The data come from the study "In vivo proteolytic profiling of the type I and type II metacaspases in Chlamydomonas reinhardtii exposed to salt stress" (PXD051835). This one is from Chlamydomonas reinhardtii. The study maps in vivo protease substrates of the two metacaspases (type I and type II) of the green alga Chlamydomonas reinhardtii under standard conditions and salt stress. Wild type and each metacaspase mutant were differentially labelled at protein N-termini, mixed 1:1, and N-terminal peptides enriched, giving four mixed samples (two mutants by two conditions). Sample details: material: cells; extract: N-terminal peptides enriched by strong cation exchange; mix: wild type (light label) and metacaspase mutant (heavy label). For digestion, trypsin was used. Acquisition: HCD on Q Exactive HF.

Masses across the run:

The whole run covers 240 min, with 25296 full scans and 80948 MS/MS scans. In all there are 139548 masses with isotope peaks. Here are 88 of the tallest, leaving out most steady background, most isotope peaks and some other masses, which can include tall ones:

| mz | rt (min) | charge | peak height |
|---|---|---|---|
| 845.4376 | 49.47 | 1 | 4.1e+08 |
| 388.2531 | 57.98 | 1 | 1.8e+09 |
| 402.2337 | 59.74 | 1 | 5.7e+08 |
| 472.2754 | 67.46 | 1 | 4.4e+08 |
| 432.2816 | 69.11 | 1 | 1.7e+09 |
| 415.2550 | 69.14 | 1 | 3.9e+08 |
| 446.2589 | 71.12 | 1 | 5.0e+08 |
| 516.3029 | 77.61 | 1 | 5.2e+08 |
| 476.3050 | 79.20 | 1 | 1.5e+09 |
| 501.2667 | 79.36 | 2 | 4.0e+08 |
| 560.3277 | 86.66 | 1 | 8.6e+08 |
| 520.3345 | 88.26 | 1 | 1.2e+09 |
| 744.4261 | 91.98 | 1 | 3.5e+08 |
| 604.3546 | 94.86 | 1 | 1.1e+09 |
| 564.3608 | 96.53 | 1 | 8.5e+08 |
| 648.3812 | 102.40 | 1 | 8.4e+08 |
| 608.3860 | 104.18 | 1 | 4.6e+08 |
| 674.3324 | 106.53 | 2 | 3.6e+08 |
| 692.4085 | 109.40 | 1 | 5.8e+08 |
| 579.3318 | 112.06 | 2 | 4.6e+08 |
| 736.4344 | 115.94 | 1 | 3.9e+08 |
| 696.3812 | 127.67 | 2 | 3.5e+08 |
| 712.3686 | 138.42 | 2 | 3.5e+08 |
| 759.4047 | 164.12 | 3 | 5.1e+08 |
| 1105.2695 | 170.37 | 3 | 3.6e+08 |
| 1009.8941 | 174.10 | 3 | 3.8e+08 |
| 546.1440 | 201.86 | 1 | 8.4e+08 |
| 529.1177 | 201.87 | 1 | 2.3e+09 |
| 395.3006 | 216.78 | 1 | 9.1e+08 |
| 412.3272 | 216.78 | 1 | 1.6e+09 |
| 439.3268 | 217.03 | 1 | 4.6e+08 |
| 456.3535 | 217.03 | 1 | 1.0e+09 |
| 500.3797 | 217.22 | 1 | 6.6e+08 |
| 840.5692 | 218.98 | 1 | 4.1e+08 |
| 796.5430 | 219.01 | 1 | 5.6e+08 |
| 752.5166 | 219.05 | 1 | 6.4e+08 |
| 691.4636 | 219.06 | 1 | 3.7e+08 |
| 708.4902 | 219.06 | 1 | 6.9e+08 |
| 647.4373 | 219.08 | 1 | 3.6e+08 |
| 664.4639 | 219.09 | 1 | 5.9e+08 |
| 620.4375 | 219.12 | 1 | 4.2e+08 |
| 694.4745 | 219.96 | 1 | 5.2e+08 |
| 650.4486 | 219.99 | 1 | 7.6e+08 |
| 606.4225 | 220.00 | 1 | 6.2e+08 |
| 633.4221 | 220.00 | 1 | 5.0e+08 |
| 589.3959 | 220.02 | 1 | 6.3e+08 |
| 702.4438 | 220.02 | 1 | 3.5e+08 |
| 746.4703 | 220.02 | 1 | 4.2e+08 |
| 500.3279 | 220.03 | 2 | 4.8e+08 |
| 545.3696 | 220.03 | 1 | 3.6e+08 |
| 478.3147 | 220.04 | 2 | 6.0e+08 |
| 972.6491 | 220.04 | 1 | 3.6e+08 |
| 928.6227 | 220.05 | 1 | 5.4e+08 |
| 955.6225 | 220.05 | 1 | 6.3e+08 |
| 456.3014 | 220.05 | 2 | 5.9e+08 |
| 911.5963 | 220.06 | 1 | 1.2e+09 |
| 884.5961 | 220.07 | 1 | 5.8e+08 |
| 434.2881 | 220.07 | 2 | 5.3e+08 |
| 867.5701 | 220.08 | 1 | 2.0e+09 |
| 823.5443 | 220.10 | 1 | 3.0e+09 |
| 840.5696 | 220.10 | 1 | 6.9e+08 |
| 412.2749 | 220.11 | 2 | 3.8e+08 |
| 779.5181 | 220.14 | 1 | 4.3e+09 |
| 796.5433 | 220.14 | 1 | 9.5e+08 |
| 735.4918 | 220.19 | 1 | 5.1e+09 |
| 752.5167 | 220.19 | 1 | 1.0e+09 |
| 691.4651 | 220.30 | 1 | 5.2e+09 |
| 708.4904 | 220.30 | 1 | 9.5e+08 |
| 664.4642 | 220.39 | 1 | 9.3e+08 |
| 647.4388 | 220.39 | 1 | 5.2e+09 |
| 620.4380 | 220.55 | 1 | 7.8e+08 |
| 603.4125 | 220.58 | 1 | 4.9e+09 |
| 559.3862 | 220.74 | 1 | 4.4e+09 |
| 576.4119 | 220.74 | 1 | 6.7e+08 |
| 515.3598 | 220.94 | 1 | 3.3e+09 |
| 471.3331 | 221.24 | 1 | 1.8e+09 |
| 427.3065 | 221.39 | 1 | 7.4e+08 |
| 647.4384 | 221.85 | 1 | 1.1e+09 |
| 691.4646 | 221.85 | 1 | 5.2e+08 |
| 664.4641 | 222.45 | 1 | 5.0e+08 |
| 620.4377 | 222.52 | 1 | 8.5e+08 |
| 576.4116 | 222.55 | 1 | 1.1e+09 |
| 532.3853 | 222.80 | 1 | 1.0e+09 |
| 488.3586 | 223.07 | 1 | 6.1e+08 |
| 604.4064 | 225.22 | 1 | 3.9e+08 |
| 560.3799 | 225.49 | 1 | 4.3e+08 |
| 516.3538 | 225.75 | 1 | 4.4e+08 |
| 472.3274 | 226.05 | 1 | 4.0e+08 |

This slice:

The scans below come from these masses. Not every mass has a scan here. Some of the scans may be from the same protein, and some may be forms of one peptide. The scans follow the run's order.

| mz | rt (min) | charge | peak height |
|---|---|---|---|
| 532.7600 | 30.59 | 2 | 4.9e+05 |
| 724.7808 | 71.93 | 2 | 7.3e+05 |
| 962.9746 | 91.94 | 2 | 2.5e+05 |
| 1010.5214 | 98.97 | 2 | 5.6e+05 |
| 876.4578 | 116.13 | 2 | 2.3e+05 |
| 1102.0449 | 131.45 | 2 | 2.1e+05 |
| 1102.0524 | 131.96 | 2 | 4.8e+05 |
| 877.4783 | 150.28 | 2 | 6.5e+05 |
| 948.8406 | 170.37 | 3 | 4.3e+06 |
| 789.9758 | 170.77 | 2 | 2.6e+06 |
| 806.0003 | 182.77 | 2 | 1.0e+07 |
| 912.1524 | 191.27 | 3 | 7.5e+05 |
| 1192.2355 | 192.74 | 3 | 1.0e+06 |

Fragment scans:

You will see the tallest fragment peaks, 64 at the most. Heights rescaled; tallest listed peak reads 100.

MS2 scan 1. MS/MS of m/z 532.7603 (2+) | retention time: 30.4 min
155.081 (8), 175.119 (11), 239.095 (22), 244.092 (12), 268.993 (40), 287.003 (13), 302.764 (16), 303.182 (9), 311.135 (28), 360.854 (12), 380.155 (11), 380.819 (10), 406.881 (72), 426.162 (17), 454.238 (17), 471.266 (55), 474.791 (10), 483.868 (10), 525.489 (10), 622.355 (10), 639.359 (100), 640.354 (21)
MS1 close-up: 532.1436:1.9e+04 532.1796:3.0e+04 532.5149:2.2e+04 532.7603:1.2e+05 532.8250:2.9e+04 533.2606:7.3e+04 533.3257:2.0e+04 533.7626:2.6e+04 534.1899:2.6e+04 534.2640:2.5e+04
Top candidate: (-17.03)-QAQDPAPAQR 0.99
What each peak is: y6 at 639.359, y4 at 471.266, b3 at 311.135, b4 at 426.162, y4-NH3 at 454.238, QD internal at 244.092, y1 at 175.119, a2 at 155.081

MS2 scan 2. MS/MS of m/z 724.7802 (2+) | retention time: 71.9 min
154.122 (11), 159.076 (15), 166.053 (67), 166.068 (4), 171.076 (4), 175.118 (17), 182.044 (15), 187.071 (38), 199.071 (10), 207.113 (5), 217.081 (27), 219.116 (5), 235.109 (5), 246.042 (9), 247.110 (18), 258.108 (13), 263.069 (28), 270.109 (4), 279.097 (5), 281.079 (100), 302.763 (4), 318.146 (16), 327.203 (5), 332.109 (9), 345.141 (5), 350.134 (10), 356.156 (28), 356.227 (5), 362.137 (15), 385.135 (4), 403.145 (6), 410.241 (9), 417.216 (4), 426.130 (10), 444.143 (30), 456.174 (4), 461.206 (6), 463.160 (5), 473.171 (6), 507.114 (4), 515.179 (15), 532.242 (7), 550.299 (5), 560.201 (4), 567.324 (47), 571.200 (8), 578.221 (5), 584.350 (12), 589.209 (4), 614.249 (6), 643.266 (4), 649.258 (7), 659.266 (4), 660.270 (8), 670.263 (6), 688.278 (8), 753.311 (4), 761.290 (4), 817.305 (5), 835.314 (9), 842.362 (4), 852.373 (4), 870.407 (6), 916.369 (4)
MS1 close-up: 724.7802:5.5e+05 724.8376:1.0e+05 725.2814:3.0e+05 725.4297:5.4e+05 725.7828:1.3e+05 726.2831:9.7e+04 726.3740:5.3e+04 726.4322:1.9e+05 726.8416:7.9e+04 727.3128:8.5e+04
Top candidate: GEASEDVM(+15.99)VAYDM(+15.99) 0.99
What each peak is: y2 at 281.079, y1 at 166.053, b2 at 187.071, y3 at 444.143, y2-H2O at 263.069, y2-CH4SO at 217.081, VM(+15.99) internal at 247.110, M(+15.99)VA internal at 318.146, y4 at 515.179, a2 at 159.076, DVM(+15.99) internal at 362.137, b3 at 258.108, AYD internal at 350.134, y3-H2O at 426.130, SED internal at 332.109, b8 at 835.314, b6-H2O at 571.200, b7 at 688.278, DVM(+15.99)V internal at 461.206, b7-H2O at 670.263, y5 at 614.249, ASED internal at 403.145, AY internal at 235.109, AY-CO internal at 207.113, b8-H2O at 817.305, VM(+15.99)-CO internal at 219.116, YD internal at 279.097, b4 at 345.141, y6 at 761.290, VM(+15.99)VA internal at 417.216, b6 at 589.209, b5-H2O at 456.174, b9-H2O at 916.369

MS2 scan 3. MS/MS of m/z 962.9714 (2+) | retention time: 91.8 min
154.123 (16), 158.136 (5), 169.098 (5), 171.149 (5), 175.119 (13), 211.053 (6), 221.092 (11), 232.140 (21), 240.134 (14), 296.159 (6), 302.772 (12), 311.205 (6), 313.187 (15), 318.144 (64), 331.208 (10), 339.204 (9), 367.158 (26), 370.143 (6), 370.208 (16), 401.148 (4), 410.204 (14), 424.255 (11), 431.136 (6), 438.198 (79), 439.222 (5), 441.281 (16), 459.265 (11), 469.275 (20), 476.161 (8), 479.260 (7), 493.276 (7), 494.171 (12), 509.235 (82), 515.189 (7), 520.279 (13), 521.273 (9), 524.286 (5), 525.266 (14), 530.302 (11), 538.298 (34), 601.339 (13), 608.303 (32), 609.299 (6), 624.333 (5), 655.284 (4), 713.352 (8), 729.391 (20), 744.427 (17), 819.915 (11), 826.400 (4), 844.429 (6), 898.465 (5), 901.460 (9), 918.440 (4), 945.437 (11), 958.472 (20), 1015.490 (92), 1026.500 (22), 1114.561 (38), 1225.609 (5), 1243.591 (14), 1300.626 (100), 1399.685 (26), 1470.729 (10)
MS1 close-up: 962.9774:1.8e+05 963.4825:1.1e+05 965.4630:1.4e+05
Top candidate: QSAPAAVGEVGGGDGAAAGAVGR 0.99
What each peak is: y16 at 1300.626, y13 at 1015.490, b6-NH3 at 509.235, b5-NH3 at 438.198, y14 at 1114.561, b7-NH3 at 608.303, b4-NH3 at 367.158, y17 at 1399.685, y2 at 232.140, y12 at 958.472, y9 at 729.391, PAAVGE internal at 525.266, y15 at 1243.591, APA internal at 240.134, y1 at 175.119, y7 at 601.339, y5 at 459.265, y20^2+ at 819.915, y6 at 530.302, y3 at 331.208, y18 at 1470.729, PAAV internal at 339.204, y11 at 901.460, y10 at 844.429, AP internal at 169.098

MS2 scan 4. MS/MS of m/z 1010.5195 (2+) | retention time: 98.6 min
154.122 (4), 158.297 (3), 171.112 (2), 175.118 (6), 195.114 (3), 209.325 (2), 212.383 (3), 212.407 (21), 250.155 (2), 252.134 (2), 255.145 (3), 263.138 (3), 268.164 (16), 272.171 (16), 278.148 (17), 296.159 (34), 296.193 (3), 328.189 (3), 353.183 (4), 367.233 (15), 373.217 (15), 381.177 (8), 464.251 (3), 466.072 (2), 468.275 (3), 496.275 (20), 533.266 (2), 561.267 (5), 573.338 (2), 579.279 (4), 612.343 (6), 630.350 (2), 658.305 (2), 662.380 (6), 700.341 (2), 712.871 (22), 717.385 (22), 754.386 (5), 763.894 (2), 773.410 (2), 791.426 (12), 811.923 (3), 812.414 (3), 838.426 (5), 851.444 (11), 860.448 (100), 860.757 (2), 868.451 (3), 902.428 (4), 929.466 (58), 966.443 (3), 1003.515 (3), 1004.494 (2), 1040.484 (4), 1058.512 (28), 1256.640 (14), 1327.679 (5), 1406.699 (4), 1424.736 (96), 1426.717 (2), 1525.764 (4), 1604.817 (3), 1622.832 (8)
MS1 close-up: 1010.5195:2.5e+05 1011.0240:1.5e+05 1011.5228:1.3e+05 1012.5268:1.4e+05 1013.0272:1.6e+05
Top candidate: QTAPPTPAK(+70.04)EPDSGTVTPR 0.90
What each peak is: y16^2+ at 860.448, y13 at 1424.736, y9 at 929.466, PPT internal at 296.159, y10 at 1058.512, y13^2+ at 712.871, y7 at 717.385, PAK(+70.04)E internal at 496.275, PPT-H2O internal at 278.148, y2 at 272.171, y3 at 373.217, PAK(+70.04) internal at 367.233, y11 at 1256.640, y16-H2O^2+ at 851.444, y15 at 1622.832, b4-NH3 at 381.177, y6-H2O at 612.343, y1 at 175.118, y14-H2O^2+ at 754.386, y12 at 1327.679, b6-NH3 at 579.279, y14 at 1525.764, y10-H2O at 1040.484, PPTPA internal at 464.251, y2-NH3 at 255.145, y15^2+ at 811.923, PP internal at 195.114, y15-H2O at 1604.817, y6 at 630.350, y5 at 573.338

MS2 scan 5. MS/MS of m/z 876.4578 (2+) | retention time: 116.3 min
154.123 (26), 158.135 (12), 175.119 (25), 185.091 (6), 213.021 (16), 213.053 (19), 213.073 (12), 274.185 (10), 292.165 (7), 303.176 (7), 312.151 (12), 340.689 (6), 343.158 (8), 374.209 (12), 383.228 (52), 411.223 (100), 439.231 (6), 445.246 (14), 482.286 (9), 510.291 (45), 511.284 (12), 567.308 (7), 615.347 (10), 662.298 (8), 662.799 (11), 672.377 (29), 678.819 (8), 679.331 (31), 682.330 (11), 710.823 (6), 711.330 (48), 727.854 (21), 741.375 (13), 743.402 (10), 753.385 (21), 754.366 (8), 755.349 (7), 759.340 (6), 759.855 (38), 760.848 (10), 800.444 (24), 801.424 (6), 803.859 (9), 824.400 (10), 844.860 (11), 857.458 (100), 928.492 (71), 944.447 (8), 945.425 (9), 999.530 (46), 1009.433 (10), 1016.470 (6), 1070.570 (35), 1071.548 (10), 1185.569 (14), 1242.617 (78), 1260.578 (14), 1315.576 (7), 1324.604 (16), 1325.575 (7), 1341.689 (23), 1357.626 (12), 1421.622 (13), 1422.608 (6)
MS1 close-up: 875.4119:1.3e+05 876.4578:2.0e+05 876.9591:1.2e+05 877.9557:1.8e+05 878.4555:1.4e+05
Top candidate: (-17.03)-QSLVVGDAAAGGAGGLAAQR 0.99
What each peak is: b4 at 411.223, y10 at 857.458, y15 at 1242.617, y11 at 928.492, a4 at 383.228, y12 at 999.530, b5 at 510.291, y13 at 1070.570, y7 at 672.377, y1 at 175.119, y9 at 800.444, y16 at 1341.689, b8 at 753.385, y4 at 445.246, y3 at 374.209, b3 at 312.151, b7 at 682.330, y6 at 615.347, b9 at 824.400, y8 at 743.402, VGDA internal at 343.158, b6 at 567.308, y2 at 303.176

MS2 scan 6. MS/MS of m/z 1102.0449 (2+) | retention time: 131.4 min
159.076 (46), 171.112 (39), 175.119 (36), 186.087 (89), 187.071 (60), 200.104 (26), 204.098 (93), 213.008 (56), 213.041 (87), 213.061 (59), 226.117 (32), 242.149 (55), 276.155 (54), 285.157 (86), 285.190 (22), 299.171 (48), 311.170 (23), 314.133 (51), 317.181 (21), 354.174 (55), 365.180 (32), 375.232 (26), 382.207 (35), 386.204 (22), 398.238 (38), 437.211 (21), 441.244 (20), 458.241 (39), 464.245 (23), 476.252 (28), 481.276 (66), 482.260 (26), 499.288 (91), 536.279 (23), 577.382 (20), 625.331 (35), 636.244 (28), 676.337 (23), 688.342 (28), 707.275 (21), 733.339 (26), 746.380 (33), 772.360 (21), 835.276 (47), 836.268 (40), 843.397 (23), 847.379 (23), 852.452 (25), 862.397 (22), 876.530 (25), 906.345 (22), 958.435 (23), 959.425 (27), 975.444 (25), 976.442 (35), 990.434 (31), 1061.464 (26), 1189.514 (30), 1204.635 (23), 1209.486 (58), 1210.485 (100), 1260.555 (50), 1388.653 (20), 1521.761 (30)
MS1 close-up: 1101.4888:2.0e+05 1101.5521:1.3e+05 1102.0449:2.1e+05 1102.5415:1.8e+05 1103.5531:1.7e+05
Top candidate: VANLTPQQTVAM(+15.99)AM(+15.99)AQAAGLQG 0.90
What each peak is: y2 at 204.098, b5 at 499.288, y2-H2O at 186.087, b3 at 285.157, b5-H2O at 481.276, y2-NH3 at 187.071, AGL internal at 242.149, PQQ internal at 354.174, y3-H2O at 299.171, b2 at 171.112, b4 at 398.238, PQQTVA internal at 625.331, b5-NH3 at 482.260, AAG internal at 200.104, b8 at 852.452, y9 at 862.397, y3 at 317.181

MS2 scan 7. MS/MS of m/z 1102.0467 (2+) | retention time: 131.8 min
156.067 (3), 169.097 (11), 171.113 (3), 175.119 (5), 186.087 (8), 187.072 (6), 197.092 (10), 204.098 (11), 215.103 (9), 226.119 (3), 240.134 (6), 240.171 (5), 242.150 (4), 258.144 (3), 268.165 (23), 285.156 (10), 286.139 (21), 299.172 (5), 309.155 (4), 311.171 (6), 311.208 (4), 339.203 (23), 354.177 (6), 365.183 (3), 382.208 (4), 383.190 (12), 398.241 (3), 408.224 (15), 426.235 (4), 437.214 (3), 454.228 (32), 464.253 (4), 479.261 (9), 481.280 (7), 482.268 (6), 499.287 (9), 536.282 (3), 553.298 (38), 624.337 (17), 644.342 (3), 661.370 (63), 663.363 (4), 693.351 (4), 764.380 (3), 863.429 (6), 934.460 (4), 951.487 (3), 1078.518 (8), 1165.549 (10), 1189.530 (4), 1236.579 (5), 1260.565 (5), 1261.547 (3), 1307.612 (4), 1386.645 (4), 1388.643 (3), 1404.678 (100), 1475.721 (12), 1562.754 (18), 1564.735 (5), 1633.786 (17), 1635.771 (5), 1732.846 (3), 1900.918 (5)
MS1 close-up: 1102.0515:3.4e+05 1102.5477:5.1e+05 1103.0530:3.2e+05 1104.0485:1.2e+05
The same precursor as scan 6 and at about the same time. The peaks in common include scan 6's b2, b3, b4, b5 and y2.
Top candidate: VANLTPQQTVAM(+15.99)AM(+15.99)AQAAGLQG 0.90
What each peak is: y2 at 204.098, b3 at 285.156, b5 at 499.287, y2-H2O at 186.087, b5-H2O at 481.280, y2-NH3 at 187.072, y19-H2O at 1900.918, y3-H2O at 299.172, b2 at 171.113, y7 at 644.342, b4 at 398.241

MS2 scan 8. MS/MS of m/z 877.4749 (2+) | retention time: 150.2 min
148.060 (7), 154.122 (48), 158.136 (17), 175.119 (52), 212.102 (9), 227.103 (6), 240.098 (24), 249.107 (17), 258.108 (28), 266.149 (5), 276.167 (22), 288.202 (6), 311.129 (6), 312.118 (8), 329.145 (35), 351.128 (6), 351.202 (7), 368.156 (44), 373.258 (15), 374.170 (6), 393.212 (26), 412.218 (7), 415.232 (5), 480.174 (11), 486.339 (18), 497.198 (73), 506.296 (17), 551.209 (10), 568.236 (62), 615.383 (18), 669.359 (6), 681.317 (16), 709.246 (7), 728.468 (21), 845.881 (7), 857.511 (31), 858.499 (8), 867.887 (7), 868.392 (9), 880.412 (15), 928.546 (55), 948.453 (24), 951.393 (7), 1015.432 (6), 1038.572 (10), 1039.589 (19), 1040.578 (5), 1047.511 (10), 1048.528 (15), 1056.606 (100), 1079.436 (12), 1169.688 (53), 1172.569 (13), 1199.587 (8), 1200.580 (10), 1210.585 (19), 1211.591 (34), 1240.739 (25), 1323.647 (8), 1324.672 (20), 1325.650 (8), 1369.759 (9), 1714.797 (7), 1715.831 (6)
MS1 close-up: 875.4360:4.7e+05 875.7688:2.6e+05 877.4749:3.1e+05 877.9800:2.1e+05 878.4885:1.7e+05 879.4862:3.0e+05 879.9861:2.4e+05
Top candidate: QQQEAIQAELELK(+70.04)R 0.90
What each peak is: y8 at 1056.606, b4-NH3 at 497.198, b5-NH3 at 568.236, y7 at 928.546, y9 at 1169.688, y1 at 175.119, b3-NH3 at 368.156, QEA internal at 329.145, y6 at 857.511, QE internal at 258.108, b2-NH3 at 240.098, y5 at 728.468, y8-NH3 at 1039.589, y4 at 615.383, y3 at 486.339, b6-NH3 at 681.317, b8-NH3 at 880.412, y2 at 373.258, y11 at 1369.759

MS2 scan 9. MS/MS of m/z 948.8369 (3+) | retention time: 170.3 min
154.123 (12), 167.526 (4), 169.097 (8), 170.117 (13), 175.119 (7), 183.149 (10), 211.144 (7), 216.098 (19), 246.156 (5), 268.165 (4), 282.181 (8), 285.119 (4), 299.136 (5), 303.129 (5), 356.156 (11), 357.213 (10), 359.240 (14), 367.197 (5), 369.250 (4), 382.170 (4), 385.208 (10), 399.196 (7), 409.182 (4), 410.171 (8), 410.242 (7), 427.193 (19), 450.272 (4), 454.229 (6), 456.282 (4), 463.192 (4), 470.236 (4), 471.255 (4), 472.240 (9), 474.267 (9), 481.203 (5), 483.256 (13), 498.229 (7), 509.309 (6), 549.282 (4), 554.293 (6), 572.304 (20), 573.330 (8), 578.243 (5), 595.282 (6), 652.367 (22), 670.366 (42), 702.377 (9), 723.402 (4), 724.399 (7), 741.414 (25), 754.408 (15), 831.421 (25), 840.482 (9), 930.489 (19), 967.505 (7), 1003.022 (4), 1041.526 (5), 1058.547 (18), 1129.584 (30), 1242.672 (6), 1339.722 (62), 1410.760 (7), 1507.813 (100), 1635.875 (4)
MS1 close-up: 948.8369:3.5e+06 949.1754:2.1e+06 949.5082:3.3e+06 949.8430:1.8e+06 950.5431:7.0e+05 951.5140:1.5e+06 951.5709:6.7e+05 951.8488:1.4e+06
Top candidate: SPPAPASAPPPPPATPAPIATPADLDASLR isolated at M+1 0.55; alternatively something unlisted 0.45
What each peak is: y15 at 1507.813, y13 at 1339.722, y13^2+ at 670.366, y11 at 1129.584, y10 at 1058.547, y15^2+ at 754.408, API internal at 282.181, y14 at 1410.760, y1 at 175.119, y12 at 1242.672, PPAT internal at 367.197, y10-NH3 at 1041.526, PAPIA internal at 450.272

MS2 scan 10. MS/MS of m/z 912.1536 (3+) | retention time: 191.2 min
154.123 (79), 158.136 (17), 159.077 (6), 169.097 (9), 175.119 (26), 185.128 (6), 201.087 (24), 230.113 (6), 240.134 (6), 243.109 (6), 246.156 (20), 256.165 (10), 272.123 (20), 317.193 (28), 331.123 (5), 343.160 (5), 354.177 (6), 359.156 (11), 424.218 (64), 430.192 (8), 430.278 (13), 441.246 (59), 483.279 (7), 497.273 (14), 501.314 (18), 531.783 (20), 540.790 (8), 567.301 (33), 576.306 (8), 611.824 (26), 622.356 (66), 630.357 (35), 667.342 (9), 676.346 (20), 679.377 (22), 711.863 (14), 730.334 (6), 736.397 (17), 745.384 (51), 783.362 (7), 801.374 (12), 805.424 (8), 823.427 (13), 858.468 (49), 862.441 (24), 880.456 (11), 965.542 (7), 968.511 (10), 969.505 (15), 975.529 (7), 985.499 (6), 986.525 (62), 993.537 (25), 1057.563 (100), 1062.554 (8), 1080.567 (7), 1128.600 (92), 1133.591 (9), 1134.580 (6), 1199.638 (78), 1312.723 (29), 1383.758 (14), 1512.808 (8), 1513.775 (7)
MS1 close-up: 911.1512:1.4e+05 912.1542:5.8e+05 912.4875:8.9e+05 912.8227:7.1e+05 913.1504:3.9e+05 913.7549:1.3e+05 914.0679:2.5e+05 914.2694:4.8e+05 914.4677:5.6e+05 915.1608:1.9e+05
Top candidate: LAAAAAAGAAAAAAAASGGGGPRGDRASVQLR 0.55; alternatively something unlisted 0.45
What each peak is: y1 at 175.119, b3 at 256.165, y26^2+ at 1133.591, b2 at 185.128

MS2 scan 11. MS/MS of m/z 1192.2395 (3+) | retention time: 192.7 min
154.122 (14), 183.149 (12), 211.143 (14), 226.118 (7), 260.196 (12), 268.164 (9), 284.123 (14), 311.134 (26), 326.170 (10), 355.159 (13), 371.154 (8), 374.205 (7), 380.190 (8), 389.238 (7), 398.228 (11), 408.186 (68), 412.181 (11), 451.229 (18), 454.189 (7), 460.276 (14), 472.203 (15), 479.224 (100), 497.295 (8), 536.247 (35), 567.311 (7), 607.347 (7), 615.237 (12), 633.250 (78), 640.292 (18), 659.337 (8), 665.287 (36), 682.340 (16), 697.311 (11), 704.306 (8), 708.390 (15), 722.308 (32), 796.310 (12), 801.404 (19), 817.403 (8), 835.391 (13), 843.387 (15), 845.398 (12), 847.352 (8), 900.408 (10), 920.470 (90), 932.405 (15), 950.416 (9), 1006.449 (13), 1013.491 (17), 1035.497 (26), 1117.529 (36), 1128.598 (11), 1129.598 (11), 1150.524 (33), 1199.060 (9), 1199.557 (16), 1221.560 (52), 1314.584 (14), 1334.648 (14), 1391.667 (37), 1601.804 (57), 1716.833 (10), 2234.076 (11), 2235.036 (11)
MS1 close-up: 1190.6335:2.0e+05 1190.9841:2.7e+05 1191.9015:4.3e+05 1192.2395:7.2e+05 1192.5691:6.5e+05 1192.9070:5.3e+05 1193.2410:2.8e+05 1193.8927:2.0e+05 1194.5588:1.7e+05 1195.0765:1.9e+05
Top candidate: VNGGPAGEGLDPLYPGESFDPLGLADDPDTFAELK isolated at M+1 0.90
What each peak is: b6-NH3 at 479.224, y8 at 920.470, PGESFD internal at 633.250, b5-NH3 at 408.186, y15 at 1601.804, y11 at 1221.560, y13 at 1391.667, y21^2+ at 1117.529, b8-NH3 at 665.287, b7-NH3 at 536.247, y10 at 1150.524, b9-NH3 at 722.308, b4-NH3 at 311.134, y9 at 1035.497, y15^2+ at 801.404, y22^2+ M+1 at 1199.557, y6 at 708.390, y12 at 1334.648, y4 at 460.276, PGE internal at 284.123, PL internal at 211.143, PAGE internal at 355.159, b10-NH3 at 835.391, y2 at 260.196, PL-CO internal at 183.149, PAGEG internal at 412.181, y16 at 1716.833, LDP internal at 326.170, PLG internal at 268.164, b11-NH3 at 950.416, y22^2+ at 1199.060, PGES internal at 371.154, y5 at 607.347, y3 at 389.238, GPA internal at 226.118, PLY internal at 374.205, PLGLAD internal at 567.311

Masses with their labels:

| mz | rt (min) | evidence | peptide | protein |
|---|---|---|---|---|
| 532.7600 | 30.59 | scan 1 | (-17.03)-QAQDPAPAQR | PWI domain-containing protein (A0A2K3CV89) |
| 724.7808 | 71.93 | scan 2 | GEASEDVM(+15.99)VAYDM(+15.99) | Importin N-terminal domain-containing protein (A0A2K3D8U6) |
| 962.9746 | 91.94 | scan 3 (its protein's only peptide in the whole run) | QSAPAAVGEVGGGDGAAAGAVGR | Nucleolar pre-ribosomal-associated protein 1 N-terminal domain-containing protein (A0A2K3E009) (rests on one peptide) |
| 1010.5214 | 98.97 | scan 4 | QTAPPTPAK(+70.04)EPDSGTVTPR | CCR4-NOT transcription complex subunit 3 (A0A2K3DUR5) |
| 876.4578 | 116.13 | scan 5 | (-17.03)-QSLVVGDAAAGGAGGLAAQR | Importin N-terminal domain-containing protein (A0A2K3D8U6) |
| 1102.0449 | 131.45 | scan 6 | VANLTPQQTVAM(+15.99)AM(+15.99)AQAAGLQG | CCR4-NOT transcription complex subunit 3 (A0A2K3DUR5) |
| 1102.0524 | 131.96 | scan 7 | VANLTPQQTVAM(+15.99)AM(+15.99)AQAAGLQG | CCR4-NOT transcription complex subunit 3 (A0A2K3DUR5) |
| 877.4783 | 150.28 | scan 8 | QQQEAIQAELELK(+70.04)R | PWI domain-containing protein (A0A2K3CV89) |
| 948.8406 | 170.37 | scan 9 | SPPAPASAPPPPPATPAPIATPADLDASLR isolated at M+1 (uncertain) | - |
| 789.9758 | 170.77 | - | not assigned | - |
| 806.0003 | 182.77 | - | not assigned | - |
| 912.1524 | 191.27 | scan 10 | LAAAAAAGAAAAAAAASGGGGPRGDRASVQLR (uncertain) | - |
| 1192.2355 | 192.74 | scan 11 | VNGGPAGEGLDPLYPGESFDPLGLADDPDTFAELK isolated at M+1 | LhcII-1.3 |

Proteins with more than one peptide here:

- Scans 1 and 8: 2 peptides of PWI domain-containing protein (CHLRE_16g678050v5, A0A2K3CV89). These scans cover residues 141-154 and 390-399 of its 529 residues.
- Scans 2 and 5: 2 peptides of Importin N-terminal domain-containing protein (CHLRE_11g482750v5, A0A2K3D8U6). These scans cover residues 195-214 and 1290-1302 of its 1302 residues.
- Scans 4, 6 and 7: 2 peptides of CCR4-NOT transcription complex subunit 3 (CHLRE_04g227350v5, A0A2K3DUR5). These scans cover residues 344-362 and 748-769 of its 769 residues.